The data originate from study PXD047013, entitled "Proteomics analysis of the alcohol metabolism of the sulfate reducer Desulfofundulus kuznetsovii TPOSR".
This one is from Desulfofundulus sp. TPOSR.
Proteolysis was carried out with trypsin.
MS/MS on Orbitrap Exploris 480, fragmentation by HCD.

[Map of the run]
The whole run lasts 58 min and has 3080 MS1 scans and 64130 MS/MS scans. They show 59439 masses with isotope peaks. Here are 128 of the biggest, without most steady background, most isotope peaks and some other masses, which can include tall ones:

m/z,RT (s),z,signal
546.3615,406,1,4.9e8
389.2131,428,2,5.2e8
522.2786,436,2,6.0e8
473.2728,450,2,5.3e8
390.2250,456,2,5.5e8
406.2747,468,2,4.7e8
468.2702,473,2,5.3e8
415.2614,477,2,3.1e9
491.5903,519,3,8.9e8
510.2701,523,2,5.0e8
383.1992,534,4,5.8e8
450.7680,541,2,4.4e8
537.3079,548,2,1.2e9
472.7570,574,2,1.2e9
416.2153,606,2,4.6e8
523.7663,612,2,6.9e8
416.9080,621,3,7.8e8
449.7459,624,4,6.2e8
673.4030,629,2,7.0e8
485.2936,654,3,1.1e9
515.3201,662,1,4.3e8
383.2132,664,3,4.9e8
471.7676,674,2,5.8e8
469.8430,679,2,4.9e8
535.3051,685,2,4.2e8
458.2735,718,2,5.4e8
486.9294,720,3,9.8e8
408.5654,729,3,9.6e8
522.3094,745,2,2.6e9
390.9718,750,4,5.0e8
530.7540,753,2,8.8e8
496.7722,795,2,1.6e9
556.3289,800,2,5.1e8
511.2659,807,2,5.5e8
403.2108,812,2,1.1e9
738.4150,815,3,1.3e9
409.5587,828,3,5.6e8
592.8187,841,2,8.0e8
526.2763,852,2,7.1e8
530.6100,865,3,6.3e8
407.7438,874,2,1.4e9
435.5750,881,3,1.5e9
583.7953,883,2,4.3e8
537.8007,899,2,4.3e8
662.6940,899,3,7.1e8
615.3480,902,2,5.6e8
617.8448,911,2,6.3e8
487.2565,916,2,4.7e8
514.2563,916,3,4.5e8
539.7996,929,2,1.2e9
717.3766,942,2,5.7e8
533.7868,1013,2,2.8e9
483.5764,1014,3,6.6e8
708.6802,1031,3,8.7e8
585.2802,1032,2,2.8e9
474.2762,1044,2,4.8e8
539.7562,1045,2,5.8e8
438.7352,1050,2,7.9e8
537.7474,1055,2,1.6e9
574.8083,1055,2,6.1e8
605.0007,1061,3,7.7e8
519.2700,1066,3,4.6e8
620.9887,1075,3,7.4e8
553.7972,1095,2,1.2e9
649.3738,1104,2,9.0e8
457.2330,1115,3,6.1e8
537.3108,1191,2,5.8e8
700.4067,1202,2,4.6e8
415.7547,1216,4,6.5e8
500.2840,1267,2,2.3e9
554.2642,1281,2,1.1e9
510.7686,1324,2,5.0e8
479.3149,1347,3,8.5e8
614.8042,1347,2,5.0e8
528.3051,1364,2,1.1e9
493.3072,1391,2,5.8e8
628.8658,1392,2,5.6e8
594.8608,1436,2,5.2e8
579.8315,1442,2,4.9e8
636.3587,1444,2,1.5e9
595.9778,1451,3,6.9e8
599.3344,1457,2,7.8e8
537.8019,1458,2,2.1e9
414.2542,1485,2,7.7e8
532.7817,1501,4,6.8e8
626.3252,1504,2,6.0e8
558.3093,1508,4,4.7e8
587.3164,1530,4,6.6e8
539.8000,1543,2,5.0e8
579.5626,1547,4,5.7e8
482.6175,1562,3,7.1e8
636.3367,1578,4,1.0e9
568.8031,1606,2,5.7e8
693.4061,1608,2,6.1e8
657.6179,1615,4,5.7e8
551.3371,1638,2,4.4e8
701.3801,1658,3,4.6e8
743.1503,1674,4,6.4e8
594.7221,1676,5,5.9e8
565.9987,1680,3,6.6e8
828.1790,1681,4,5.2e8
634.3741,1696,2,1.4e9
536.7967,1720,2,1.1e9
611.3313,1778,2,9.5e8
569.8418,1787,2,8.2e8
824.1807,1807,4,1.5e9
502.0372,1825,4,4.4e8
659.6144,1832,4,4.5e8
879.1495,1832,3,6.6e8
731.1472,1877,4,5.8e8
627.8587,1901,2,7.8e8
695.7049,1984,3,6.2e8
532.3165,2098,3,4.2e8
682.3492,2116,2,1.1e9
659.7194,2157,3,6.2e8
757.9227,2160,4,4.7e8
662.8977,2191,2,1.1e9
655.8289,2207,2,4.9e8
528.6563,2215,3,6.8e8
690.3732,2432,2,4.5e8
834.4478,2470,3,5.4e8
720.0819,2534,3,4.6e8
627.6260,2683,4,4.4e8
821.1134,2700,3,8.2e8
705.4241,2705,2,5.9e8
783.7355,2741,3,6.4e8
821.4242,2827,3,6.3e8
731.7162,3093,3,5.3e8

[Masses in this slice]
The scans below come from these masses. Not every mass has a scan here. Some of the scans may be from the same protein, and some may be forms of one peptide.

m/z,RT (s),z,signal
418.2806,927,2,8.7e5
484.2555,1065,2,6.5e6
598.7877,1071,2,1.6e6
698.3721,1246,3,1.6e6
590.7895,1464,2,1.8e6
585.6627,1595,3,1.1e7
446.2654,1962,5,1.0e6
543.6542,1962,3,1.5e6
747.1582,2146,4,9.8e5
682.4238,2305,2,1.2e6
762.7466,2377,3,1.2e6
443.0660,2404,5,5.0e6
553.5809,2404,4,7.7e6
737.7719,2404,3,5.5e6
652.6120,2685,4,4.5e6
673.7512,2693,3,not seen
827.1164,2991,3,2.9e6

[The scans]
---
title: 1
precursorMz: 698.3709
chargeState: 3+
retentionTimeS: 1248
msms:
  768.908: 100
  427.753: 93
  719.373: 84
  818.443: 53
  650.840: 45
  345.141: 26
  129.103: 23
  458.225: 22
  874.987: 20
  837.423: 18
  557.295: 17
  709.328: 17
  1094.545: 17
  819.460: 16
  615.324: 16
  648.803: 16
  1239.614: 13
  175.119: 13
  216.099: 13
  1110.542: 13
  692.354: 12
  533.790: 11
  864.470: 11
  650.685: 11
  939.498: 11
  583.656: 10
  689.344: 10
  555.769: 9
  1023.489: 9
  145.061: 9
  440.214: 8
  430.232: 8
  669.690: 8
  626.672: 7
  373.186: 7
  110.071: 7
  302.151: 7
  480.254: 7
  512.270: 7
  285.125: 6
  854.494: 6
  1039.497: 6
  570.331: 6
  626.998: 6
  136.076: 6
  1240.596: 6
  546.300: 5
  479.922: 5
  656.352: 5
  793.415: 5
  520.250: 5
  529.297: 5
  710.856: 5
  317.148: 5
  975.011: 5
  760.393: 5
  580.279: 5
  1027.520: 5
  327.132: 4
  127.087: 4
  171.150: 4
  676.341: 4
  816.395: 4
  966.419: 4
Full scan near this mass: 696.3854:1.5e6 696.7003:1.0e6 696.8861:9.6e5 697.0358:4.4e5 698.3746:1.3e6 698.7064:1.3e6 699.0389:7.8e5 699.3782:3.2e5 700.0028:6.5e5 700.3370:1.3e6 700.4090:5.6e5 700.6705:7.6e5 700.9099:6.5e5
Annotation: y(1) (175.119), y(5) (570.331), y(8) (854.494), y(8)++ (427.753), y(10)++ (533.790), y(11)++ (615.324), y(12)++ (650.840), y(13)++ (719.373), y(14)++ (768.908), y(15)++ (818.443), y(16)++ (874.987), y(17)++ (939.498), y(17)+++ (626.672), y(18)++ (975.011), b(2) (145.061), b(3) (216.099), b(4) (345.141), b(5) (458.225), b(6) (557.295), b(7) (656.352), b(8) (793.415), b(9) (864.470), b(10) (1027.520), b(12) (1239.614), b(13)++ (648.803), y(13)-NH3++ (710.856), y(14)-NH3++ (760.393), b(4)-H2O (327.132), b(5)-H2O (440.214), a(4) (317.148), a(5) (430.232), a(6) (529.297), prec-H2O+++ (692.354), imm H (110.071), imm Y (136.076)
Best hit: SGAELVVHAYPDGRAPGLQR
How sure: 0.99

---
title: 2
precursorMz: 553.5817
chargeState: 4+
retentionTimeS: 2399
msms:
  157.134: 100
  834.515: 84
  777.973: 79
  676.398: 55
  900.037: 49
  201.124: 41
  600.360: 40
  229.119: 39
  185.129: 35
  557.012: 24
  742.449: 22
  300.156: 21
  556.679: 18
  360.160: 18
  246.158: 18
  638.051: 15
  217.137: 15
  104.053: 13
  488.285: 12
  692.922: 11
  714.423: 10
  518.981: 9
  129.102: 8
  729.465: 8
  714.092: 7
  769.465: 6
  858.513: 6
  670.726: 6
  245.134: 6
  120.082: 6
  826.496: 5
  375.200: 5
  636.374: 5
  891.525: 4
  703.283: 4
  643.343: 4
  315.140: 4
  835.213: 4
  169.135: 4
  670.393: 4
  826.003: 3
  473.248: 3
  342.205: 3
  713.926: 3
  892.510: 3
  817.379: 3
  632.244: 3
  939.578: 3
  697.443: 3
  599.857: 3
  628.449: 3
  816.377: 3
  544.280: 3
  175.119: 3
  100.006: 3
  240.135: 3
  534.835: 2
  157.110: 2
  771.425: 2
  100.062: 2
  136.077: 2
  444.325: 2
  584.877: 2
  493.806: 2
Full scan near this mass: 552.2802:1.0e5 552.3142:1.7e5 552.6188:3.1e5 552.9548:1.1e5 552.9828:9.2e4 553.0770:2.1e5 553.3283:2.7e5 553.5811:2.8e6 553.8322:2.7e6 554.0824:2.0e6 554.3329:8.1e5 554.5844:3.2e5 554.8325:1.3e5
Annotation: y(1) (175.119), y(2) (246.158), y(3) (375.200), y(4) (488.285), y(6) (729.465), y(7) (858.513), y(8)++ (493.806), y(10)++ (636.374), y(11)++ (692.922), y(12)++ (742.449), y(13)++ (777.973), y(13)+++ (518.981), y(14)++ (834.515), y(14)+++ (556.679), y(15)++ (900.037), y(15)+++ (600.360), y(16)+++ (638.051), y(17)+++ (676.398), y(18)+++ (714.092), b(2) (185.129), b(3) (300.156), b(5) (544.280), y(1)-H2O (157.110), y(13)-NH3++ (769.465), y(14)-NH3++ (826.003), y(15)-NH3++ (891.525), a(2) (157.134), internal LD-CO (201.124), internal LM-CO (217.137), internal LD (229.119), internal LM (245.134), internal LDL (342.205), internal DLM (360.160), internal LDLM (473.248), imm M (104.053), y(14)+++ isotope (557.012), y(18)+++ isotope (714.423)
Best hit: ALDLMLAVLREKEKLLEAR
How sure: 0.99

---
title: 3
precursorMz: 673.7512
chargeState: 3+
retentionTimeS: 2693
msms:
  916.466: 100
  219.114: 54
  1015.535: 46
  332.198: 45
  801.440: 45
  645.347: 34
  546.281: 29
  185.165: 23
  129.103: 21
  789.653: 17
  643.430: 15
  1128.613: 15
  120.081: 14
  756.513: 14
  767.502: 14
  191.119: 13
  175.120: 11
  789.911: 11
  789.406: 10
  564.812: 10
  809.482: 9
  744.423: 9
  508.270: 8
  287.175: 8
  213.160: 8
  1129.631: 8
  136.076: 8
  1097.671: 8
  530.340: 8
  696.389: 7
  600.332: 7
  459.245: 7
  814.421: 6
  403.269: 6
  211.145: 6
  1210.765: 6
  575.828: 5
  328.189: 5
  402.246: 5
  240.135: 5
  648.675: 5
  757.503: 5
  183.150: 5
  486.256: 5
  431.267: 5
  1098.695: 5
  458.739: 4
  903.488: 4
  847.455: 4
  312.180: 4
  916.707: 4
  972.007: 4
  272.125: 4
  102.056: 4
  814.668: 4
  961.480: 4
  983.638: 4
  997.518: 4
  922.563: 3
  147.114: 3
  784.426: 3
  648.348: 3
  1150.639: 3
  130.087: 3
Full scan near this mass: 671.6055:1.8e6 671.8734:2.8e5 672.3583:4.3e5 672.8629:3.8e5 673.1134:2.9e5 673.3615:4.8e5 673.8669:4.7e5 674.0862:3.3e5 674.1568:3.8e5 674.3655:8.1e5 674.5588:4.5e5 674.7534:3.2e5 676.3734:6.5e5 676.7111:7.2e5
Annotation: y(1) (175.120), y(3) (402.246), y(4) (530.340), y(5) (643.430), y(6) (756.513), y(8) (983.638), y(9) (1097.671), y(10) (1210.765), y(13)++ (767.502), b(4) (486.256), b(6) (696.389), b(7) (809.482), b(8) (922.563), b(10) (1150.639), b(10)++ (575.828), b(2)-H2O (240.135), imm E (102.056)
Best hit: KEDLPILINNLIIKLNR
How sure: 0.99

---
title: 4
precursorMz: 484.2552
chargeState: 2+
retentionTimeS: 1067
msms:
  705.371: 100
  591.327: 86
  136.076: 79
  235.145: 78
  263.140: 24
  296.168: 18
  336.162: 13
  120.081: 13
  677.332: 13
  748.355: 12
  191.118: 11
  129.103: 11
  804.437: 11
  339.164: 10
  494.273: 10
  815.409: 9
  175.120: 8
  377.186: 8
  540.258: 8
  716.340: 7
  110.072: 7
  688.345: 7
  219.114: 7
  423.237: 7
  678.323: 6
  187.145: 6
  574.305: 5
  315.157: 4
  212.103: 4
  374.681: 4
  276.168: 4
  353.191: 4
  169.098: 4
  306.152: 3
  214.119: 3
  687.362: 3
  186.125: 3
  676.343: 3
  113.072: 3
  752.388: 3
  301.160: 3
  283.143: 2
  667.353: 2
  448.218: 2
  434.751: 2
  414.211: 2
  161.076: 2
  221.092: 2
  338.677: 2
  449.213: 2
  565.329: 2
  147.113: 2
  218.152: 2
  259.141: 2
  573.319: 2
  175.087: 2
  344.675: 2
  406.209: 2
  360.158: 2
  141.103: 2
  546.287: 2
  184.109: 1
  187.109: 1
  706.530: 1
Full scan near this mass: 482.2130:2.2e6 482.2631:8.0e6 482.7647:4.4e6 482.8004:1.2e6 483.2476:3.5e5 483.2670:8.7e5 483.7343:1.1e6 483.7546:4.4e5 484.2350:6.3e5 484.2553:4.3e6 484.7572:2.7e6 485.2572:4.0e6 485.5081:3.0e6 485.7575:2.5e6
Annotation: y(1) (175.120), y(2) (276.168), y(3) (423.237), y(4) (494.273), y(5) (591.327), y(5)++ (296.168), y(6) (705.371), y(6)++ (353.191), y(7) (804.437), b(2) (263.140), b(3) (377.186), y(2)-NH3 (259.141), y(3)-NH3 (406.209), y(5)-H2O (573.319), y(5)-NH3 (574.305), y(6)-H2O (687.362), y(6)-NH3 (688.345), y(6)-NH3++ (344.675), b(3)-NH3 (360.158), a(2) (235.145), internal PA-CO (141.103), internal PA (169.098), internal NP-CO (184.109), internal VN-CO (186.125), internal AF-CO (191.118), internal NP (212.103), internal VN (214.119), internal AF (219.114), internal NPA (283.143), imm F (120.081), imm Y (136.076)
Best hit: YVNPAFTR
How sure: 0.99

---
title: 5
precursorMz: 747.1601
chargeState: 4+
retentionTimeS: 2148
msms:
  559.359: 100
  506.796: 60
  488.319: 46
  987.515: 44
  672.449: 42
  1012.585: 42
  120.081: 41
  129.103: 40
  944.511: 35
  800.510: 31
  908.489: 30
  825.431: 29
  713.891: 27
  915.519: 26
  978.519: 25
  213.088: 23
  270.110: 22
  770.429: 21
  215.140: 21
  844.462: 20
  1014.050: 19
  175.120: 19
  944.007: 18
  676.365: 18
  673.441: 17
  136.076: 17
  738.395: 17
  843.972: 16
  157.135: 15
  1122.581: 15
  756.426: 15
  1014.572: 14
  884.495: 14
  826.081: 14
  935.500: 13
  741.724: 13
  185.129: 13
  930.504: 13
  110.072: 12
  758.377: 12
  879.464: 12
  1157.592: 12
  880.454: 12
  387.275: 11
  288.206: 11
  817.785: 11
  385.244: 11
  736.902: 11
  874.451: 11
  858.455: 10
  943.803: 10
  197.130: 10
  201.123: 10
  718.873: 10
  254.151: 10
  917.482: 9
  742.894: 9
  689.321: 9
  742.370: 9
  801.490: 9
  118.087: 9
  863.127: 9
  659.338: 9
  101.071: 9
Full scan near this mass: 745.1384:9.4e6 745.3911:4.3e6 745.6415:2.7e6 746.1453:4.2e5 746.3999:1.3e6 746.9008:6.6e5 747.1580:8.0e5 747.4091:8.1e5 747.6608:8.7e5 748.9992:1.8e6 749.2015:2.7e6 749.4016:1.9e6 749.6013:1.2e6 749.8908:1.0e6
Annotation: y(1) (175.120), y(2) (288.206), y(3) (387.275), y(4) (488.319), y(5) (559.359), y(6) (672.449), y(8) (800.510), y(9) (915.519), y(10) (1012.585), y(10)++ (506.796), b(2) (215.140), b(4) (385.244), b(8) (858.455), b(9) (1014.572), b(13)++ (713.891), b(14)++ (770.429), b(15)++ (843.972), b(16)++ (908.489), b(17)++ (944.007), b(18)++ (987.515), b(22)++ (1157.592), b(2)-H2O (197.130), b(3)-H2O (254.151), b(17)-NH3++ (935.500), b(18)-H2O++ (978.519), prec-NH3++++ (742.894), internal AL-CO (157.135), internal AL (185.129), internal IS (201.123), internal PD (213.088), internal PDG (270.110), imm Q (101.071), imm F (120.081), b(17)++ isotope (944.511)
Best hit: ITGISEKERIGQNIFEASPDGALATVLR
How sure: 0.99

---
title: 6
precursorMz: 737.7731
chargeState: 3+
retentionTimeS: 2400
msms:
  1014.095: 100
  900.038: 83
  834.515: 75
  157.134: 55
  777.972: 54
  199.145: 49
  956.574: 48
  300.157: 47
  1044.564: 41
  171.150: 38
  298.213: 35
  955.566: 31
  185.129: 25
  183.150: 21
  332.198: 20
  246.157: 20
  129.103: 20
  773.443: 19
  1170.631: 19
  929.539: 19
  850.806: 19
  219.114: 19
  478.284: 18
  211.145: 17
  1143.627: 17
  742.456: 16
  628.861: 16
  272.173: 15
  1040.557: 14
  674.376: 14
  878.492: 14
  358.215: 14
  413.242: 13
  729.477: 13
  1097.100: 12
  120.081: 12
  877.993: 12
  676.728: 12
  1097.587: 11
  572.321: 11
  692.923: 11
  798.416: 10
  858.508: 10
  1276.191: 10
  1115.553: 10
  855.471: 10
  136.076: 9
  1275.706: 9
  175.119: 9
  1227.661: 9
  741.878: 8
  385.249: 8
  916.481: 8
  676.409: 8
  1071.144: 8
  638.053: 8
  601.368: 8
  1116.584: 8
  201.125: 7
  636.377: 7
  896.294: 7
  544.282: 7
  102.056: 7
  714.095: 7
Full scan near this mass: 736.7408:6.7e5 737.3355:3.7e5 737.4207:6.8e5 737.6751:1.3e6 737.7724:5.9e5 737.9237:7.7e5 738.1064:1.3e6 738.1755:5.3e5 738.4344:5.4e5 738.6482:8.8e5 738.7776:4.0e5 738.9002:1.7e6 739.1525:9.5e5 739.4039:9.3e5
The same neutral mass as scan 2, at another charge and at about the same time. The peaks in common include that scan's y(10)++, y(11)++, y(12)++, y(13)++, y(14)++, y(15)++, y(16)+++ and y(18)+++.
Annotation: y(1) (175.119), y(2) (246.157), y(5) (601.368), y(7) (858.508), y(10)++ (636.377), y(11)++ (692.923), y(12)++ (742.456), y(13)++ (777.972), y(14)++ (834.515), y(15)++ (900.038), y(16)++ (956.574), y(16)+++ (638.053), y(17)++ (1014.095), y(18)+++ (714.095), b(2) (185.129), b(3) (300.157), b(4) (413.242), b(5) (544.282), a(2) (157.134), a(4) (385.249), internal LML (358.215), imm E (102.056)
Best hit: ALDLMLAVLREKEKLLEAR
How sure: 0.99

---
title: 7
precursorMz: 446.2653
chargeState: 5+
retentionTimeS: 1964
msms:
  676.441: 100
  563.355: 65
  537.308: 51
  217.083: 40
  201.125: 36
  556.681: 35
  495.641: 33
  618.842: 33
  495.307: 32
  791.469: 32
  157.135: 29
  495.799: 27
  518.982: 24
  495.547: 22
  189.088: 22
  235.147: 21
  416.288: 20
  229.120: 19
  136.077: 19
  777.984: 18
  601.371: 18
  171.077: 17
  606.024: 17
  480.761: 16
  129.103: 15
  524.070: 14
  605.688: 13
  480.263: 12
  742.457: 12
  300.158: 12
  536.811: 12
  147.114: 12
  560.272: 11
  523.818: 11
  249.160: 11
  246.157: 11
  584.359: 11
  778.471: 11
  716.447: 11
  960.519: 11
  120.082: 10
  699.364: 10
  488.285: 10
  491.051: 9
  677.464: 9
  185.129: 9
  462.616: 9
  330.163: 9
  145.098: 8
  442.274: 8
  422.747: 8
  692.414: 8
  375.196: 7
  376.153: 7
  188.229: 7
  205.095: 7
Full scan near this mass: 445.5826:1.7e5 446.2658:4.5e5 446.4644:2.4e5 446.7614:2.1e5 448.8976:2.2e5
Against scan 2, the neutral mass is about 15.99 Da heavier. Recurring here: that scan's b(3), y(2), y(3), y(4), y(12)++, y(13)++, y(13)+++ and y(14)+++. Moved by the same mass, divided by the ion's charge: scan 2's b(5) to 560.272, y(15)+++ to 605.688.
Annotation: y(2) (246.157), y(3) (375.196), y(4) (488.285), y(5) (601.371), y(12)++ (742.457), y(12)+++ (495.307), y(13)++ (777.984), y(13)+++ (518.982), y(14)+++ (556.681), y(15)+++ (605.688), b(2) (185.129), b(3) (300.158), b(5) (560.272), a(2) (157.135), internal DLM(ox) (376.153), y(12)+++ isotope (495.641), y(15)+++ isotope (606.024)
Best hit: ALDLM(ox)LAVLREKEKLLEAR
How sure: 0.99

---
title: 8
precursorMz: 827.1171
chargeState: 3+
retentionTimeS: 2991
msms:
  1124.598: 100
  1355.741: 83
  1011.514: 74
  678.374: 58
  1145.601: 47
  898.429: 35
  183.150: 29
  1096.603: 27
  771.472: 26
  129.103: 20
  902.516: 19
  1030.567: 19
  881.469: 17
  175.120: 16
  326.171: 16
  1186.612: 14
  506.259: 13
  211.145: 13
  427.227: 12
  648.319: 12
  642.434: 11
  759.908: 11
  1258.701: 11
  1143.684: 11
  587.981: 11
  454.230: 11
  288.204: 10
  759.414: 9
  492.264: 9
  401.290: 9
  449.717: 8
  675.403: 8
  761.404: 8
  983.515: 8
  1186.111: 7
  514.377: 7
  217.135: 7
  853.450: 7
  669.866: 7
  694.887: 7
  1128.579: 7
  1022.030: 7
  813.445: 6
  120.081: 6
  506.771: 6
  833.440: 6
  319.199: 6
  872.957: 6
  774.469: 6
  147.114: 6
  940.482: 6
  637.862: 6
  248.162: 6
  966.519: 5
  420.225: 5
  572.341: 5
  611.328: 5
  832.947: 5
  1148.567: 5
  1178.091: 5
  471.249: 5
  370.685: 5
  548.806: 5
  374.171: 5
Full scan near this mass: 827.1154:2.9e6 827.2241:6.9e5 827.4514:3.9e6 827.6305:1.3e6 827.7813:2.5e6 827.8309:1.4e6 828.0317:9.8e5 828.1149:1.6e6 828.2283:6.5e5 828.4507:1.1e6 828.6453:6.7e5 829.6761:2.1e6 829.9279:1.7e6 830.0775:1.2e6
Annotation: y(1) (175.120), y(2) (288.204), y(3) (401.290), y(4) (514.377), y(5) (642.434), y(6) (771.472), y(7) (902.516), y(8) (1030.567), y(9) (1145.601), y(11) (1355.741), y(11)++ (678.374), b(8) (898.429), b(8)++ (449.717), b(9) (1011.514), b(9)++ (506.259), b(10) (1124.598), b(11)++ (611.328), y(9)-NH3 (1128.579), y(11)-NH3++ (669.866), a(9) (983.515), a(10) (1096.603), internal IP-CO (183.150), internal IP (211.145), internal PID (326.171), internal PIDQ (454.230), internal DIEL (471.249)
Best hit: ASPERDIELIPIDQMEQLLIR
How sure: 0.99

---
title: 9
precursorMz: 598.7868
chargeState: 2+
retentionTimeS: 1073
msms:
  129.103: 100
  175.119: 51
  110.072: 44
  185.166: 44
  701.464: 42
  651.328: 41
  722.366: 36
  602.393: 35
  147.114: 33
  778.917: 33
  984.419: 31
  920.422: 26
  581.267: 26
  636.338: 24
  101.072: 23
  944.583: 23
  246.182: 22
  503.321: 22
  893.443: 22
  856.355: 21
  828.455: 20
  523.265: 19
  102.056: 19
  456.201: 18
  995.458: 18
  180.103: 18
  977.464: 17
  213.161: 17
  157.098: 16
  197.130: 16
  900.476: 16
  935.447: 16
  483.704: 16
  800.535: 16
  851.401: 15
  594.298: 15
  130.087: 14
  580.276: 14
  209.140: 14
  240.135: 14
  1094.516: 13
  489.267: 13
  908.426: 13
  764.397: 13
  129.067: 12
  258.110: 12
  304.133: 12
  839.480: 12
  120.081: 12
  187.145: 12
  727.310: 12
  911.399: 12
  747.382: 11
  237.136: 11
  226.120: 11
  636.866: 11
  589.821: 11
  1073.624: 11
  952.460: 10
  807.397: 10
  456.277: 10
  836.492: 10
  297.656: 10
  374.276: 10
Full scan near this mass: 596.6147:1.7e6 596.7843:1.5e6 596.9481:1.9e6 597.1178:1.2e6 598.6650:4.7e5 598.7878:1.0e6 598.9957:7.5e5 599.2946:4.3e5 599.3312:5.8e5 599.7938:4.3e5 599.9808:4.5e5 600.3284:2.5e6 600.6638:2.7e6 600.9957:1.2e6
Annotation: y(1) (175.119), y(4) (580.276), y(5) (727.310), y(6) (856.355), y(7) (984.419), b(2) (213.161), y(7)-CH4SO (920.422), y(7)-H2O++ (483.704), a(2) (185.166), imm Q (101.072), imm E (102.056), imm F (120.081)
Best hit: VLQEM(ox)EFER
How sure: 0.99

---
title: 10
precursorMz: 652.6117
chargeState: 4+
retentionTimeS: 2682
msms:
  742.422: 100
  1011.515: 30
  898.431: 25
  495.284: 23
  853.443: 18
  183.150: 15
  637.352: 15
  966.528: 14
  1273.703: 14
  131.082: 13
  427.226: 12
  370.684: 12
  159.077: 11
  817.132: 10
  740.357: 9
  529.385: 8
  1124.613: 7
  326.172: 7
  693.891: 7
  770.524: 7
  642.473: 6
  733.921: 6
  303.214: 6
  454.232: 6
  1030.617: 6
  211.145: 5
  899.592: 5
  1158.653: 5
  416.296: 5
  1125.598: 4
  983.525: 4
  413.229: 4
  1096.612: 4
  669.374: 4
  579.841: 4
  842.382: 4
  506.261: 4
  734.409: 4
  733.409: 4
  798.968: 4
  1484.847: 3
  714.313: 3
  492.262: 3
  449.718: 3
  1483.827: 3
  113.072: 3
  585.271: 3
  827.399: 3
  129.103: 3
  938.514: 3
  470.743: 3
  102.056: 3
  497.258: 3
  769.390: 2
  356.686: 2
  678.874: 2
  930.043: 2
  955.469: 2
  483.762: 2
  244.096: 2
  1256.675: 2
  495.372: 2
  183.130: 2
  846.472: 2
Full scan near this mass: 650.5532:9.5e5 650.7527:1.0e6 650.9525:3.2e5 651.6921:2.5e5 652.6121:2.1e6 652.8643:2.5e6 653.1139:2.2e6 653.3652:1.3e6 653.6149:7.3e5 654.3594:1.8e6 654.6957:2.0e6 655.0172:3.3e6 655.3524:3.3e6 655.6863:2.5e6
Against scan 8, this peptide measures about 128.09 Da heavier. Recurring here: scan 8's b(8), b(8)++, b(9), b(9)++ and b(10). Moved by the same mass: that scan's y(1) to 303.214 (y(2) here), y(2) to 416.296 (y(3) here), y(3) to 529.385 (y(4) here), y(4) to 642.473 (y(5) here), y(5) to 770.524 (y(6) here).
Annotation: y(2) (303.214), y(3) (416.296), y(4) (529.385), y(5) (642.473), y(6) (770.524), y(8) (1030.617), y(9) (1158.653), y(9)++ (579.841), y(10) (1273.703), y(10)++ (637.352), y(11)++ (693.891), y(12) (1483.827), y(12)++ (742.422), y(12)+++ (495.284), y(13)++ (798.968), y(20)+++ (817.132), b(2) (159.077), b(7) (769.390), b(8) (898.431), b(8)++ (449.718), b(9) (1011.515), b(9)++ (506.261), b(10) (1124.613), y(1)-H2O (129.103), y(10)-NH3 (1256.675), y(12)-H2O++ (733.409), b(9)-H2O++ (497.258), a(2) (131.082), a(9) (983.525), a(10) (1096.612), internal IP-CO (183.150), internal IP (211.145), internal DQ (244.096), internal PID (326.172), internal PIDQ (454.232), internal PIDQM (585.271), internal PIDQME (714.313), internal PERDIE (740.357), imm E (102.056)
Best hit: ASPERDIELIPIDQMEQLLIRK
How sure: 0.99

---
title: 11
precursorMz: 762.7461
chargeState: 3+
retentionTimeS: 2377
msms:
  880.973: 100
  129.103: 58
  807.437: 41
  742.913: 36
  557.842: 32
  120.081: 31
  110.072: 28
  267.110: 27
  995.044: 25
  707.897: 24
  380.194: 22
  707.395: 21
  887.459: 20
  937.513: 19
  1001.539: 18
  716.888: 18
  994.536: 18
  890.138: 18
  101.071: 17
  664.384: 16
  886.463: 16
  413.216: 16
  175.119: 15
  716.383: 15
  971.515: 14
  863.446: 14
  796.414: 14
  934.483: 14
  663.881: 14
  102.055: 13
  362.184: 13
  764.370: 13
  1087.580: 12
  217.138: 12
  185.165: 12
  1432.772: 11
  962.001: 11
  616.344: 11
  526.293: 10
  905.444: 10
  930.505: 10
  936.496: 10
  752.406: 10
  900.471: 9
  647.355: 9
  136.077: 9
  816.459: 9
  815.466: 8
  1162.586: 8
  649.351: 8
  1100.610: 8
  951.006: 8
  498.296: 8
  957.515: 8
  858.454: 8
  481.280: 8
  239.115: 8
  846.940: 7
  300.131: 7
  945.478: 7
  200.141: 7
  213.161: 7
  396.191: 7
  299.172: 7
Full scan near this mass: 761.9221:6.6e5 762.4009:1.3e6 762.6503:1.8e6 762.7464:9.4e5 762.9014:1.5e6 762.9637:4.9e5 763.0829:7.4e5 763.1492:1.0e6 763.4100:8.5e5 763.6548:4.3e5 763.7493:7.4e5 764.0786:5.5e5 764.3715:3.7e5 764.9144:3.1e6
Annotation: y(1) (175.119), y(11)++ (557.842), y(13)++ (663.881), y(14)++ (707.395), y(15)++ (742.913), y(16)++ (807.437), y(17)++ (880.973), y(18)++ (937.513), y(19)++ (994.536), b(3) (299.172), b(4) (413.216), b(4)-NH3 (396.191), internal GQN (300.131), imm Q (101.071), imm E (102.055), imm F (120.081), y(13)++ isotope (664.384), y(14)++ isotope (707.897), y(19)++ isotope (995.044)
Best hit: IGQNIFEASPDGALATVLRTGR
How sure: 0.90
Probably co-isolated: HEIPAVEELEKGPWPSFVADAKQEALR, charge 4, m/z 762.40; its peaks: b(2) (267.110), b(3) (380.194), y(5) (616.344), b(6) (647.355), b(8) (905.444), y(8) (930.505), y(9) (1001.539), y(10) (1100.610)

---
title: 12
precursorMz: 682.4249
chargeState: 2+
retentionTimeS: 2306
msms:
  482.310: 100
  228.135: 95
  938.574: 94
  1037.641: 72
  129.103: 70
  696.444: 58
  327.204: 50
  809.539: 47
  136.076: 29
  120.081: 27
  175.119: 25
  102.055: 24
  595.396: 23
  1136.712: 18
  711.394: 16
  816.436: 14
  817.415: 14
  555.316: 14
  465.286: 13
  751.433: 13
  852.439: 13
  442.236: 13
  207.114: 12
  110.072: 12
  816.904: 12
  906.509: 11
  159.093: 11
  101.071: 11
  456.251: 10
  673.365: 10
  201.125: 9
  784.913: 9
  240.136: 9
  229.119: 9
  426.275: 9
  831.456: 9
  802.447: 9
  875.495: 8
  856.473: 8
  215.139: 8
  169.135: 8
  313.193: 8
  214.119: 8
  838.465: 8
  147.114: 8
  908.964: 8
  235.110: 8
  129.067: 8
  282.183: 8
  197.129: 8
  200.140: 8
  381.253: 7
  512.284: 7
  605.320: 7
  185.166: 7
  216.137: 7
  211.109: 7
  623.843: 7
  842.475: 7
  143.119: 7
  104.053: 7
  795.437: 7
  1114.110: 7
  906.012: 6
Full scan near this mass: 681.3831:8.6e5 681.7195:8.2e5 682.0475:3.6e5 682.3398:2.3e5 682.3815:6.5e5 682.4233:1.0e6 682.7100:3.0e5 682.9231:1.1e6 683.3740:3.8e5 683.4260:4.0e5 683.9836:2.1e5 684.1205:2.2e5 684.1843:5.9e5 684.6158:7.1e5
Annotation: y(1) (175.119), y(4) (482.310), y(5) (595.396), y(6) (696.444), y(7) (809.539), y(8) (938.574), y(9) (1037.641), y(10) (1136.712), b(2) (228.135), b(3) (327.204), b(4) (426.275), b(5) (555.316), y(4)-NH3 (465.286), b(2)-NH3 (211.109), b(7)-H2O (751.433), a(2) (200.140), internal IT-H2O (197.129), internal VE-CO (201.125), internal NV (214.119), internal IT (215.139), internal VE (229.119), imm E (102.055)
Best hit: LNVVEITIPPLR
How sure: 0.99

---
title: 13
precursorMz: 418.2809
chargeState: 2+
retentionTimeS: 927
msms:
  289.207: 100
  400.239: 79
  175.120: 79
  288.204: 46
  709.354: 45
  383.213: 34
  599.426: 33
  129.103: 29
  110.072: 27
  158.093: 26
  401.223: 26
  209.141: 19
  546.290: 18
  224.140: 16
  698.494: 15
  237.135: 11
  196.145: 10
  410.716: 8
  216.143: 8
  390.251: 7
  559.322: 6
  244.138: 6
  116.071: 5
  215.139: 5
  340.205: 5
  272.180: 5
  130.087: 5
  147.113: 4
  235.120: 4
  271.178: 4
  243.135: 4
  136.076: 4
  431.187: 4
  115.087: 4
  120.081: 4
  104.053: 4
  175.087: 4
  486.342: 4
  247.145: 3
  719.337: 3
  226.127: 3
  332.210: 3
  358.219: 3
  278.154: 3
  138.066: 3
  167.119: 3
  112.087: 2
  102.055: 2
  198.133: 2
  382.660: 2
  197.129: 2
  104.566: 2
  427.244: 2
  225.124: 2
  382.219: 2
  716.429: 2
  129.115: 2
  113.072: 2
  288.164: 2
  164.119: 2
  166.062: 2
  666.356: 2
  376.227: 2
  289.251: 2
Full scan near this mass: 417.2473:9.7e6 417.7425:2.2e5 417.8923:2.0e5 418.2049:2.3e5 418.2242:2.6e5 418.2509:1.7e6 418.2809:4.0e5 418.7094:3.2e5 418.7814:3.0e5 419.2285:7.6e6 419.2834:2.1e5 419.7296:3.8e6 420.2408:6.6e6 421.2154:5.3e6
Annotation: y(1) (175.120), y(4) (486.342), y(5) (599.426), y(6) (698.494), b(2) (237.135), y(1)-NH3 (158.093), b(3)-H2O (332.210), a(2) (209.141), imm H (110.072), imm R-NH3 (112.087), imm R (129.115)
Best hit: HVLIVVR
How sure: 0.90

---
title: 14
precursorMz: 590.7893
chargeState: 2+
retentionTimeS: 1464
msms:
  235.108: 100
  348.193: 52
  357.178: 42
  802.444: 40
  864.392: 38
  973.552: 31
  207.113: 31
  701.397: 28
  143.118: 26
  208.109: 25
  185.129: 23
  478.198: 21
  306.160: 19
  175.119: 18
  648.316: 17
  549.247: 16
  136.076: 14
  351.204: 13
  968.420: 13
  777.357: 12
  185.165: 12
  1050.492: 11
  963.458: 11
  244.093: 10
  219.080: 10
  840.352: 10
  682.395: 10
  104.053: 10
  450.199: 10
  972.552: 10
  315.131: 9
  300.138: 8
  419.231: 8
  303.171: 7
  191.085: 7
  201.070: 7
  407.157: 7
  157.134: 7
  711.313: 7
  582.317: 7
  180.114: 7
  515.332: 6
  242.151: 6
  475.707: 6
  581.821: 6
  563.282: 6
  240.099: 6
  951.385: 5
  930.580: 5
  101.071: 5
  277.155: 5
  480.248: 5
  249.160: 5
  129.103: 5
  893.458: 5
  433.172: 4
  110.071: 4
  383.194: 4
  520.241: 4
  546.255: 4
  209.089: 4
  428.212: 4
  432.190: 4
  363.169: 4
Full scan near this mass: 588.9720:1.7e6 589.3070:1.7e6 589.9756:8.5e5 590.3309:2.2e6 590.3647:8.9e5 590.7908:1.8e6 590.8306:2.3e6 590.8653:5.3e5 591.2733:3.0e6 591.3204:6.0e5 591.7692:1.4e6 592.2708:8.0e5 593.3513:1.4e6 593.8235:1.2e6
Relative to scan 9, this peptide measures about 15.99 Da lighter. Recurring here: that scan's y(1). Moved by the same mass: that scan's y(5) to 711.313, y(6) to 840.352, y(7) to 968.420.
Annotation: y(1) (175.119), y(5) (711.313), y(6) (840.352), y(7) (968.420), y(7)-NH3 (951.385), y(7)-H2O++ (475.707), a(2) (185.165), imm Q (101.071), imm M (104.053)
Best hit: VLQEMEFER
How sure: 0.90

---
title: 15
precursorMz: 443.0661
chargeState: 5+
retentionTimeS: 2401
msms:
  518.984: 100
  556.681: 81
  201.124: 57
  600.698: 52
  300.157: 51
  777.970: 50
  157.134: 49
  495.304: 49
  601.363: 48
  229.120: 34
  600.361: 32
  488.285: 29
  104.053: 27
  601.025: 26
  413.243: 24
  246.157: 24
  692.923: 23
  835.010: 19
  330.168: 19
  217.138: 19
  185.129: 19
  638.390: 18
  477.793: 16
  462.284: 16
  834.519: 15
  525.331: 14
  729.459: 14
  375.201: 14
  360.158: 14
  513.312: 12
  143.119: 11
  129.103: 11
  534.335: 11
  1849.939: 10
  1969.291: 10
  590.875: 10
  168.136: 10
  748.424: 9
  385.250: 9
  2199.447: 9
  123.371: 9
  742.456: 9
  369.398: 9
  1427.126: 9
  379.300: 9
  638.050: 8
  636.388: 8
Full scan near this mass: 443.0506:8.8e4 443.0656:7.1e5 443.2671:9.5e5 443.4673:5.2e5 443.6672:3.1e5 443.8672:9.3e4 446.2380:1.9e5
Same neutral mass as scan 6, at another charge and at about the same time. Recurring here: that scan's b(4), y(2), y(5), y(11)++, y(12)++, y(13)++, y(14)++ and y(16)+++.
Annotation: y(2) (246.157), y(3) (375.201), y(4) (488.285), y(5) (601.363), y(6) (729.459), y(11)++ (692.923), y(11)+++ (462.284), y(12)++ (742.456), y(12)+++ (495.304), y(13)++ (777.970), y(13)+++ (518.984), y(14)++ (834.519), y(14)+++ (556.681), y(15)+++ (600.361), y(16)+++ (638.050), b(2) (185.129), b(3) (300.157), b(4) (413.243), a(2) (157.134), internal LD-CO (201.124), internal LD (229.120), internal DLM (360.158), imm M (104.053), y(15)+++ isotope (600.698), y(16)+++ isotope (638.390)
Best hit: ALDLMLAVLREKEKLLEAR
How sure: 0.99

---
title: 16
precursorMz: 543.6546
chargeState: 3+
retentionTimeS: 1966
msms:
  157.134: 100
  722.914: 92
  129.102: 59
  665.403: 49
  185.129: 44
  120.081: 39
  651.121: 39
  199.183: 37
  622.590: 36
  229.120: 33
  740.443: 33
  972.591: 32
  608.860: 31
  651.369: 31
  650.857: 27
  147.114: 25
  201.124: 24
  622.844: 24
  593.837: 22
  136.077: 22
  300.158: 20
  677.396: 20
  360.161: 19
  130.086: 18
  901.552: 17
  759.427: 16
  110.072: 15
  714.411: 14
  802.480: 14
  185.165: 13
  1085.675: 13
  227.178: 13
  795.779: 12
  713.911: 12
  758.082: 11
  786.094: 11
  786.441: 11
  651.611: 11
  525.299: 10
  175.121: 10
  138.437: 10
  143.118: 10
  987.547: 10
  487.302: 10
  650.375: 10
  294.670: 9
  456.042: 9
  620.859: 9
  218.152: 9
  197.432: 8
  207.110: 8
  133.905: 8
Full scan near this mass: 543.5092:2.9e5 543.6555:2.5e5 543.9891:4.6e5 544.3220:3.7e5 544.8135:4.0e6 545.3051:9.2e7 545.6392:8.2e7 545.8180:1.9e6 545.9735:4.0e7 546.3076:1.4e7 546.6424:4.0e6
Compared with scan 6, this peptide measures about 582.36 Da lighter. Shared peaks include scan 6's b(2) and b(3). Moved by the same mass, divided by the ion's charge: that scan's y(15)++ to 608.860 (y(10)++ here), y(16)++ to 665.403 (y(11)++ here), y(17)++ to 722.914 (y(12)++ here).
Annotation: y(1) (147.114), y(6) (802.480), y(7) (901.552), y(8) (972.591), y(9) (1085.675), y(10)++ (608.860), y(11)++ (665.403), y(12)++ (722.914), b(2) (185.129), b(3) (300.158), b(12)++ (677.396), y(1)-H2O (129.102), y(1)-NH3 (130.086), y(12)-H2O++ (713.911), y(12)-NH3++ (714.411), a(2) (157.134), internal LD-CO (201.124), internal LD (229.120), internal DLM (360.161)
Best hit: ALDLMLAVLREKEK
How sure: 0.99

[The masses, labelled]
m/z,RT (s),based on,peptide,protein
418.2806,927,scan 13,HVLIVVR,Uncharacterized membrane-anchored protein (A0A1M6I6V6)
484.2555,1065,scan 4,YVNPAFTR,PAS domain S-box-containing protein (A0A1M6BKA0)
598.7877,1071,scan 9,VLQEM(ox)EFER,PAS domain S-box-containing protein (A0A1M6BKA0)
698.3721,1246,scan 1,SGAELVVHAYPDGRAPGLQR,Uncharacterized membrane-anchored protein (A0A1M6I6V6)
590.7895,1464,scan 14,VLQEMEFER,PAS domain S-box-containing protein (A0A1M6BKA0)
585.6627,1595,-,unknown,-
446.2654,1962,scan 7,ALDLM(ox)LAVLREKEKLLEAR,PAS domain S-box-containing protein (A0A1M6BKA0)
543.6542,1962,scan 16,ALDLMLAVLREKEK,PAS domain S-box-containing protein (A0A1M6BKA0)
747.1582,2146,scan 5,ITGISEKERIGQNIFEASPDGALATVLR,PAS domain S-box-containing protein (A0A1M6BKA0)
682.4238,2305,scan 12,LNVVEITIPPLR,PAS domain S-box-containing protein (A0A1M6BKA0)
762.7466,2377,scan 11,IGQNIFEASPDGALATVLRTGR,PAS domain S-box-containing protein (A0A1M6BKA0)
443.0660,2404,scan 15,ALDLMLAVLREKEKLLEAR,PAS domain S-box-containing protein (A0A1M6BKA0)
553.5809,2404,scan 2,ALDLMLAVLREKEKLLEAR,PAS domain S-box-containing protein (A0A1M6BKA0)
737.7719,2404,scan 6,ALDLMLAVLREKEKLLEAR,PAS domain S-box-containing protein (A0A1M6BKA0)
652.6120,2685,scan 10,ASPERDIELIPIDQMEQLLIRK,PAS domain S-box-containing protein (A0A1M6BKA0)
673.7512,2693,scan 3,KEDLPILINNLIIKLNR,PAS domain S-box-containing protein (A0A1M6BKA0)
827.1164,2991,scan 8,ASPERDIELIPIDQMEQLLIR,PAS domain S-box-containing protein (A0A1M6BKA0)

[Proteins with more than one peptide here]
- Scans 1 and 13: 2 peptides of Uncharacterized membrane-anchored protein (SAMN02745219_02224, A0A1M6I6V6, Desulfofundulus thermosubterraneus). These scans cover residues 168-174 and 230-249 of its 373 residues.
- Scans 2, 3, 4, 5, 6, 7, 8, 9, 10, 11, 12, 14, 15 and 16: 10 peptides of PAS domain S-box-containing protein (SAMN02745219_00425, A0A1M6BKA0, Desulfofundulus thermosubterraneus). These scans cover residues 97-115, 143-181, 372-380, 418-429, 432-448 and 507-528 of its 568 residues.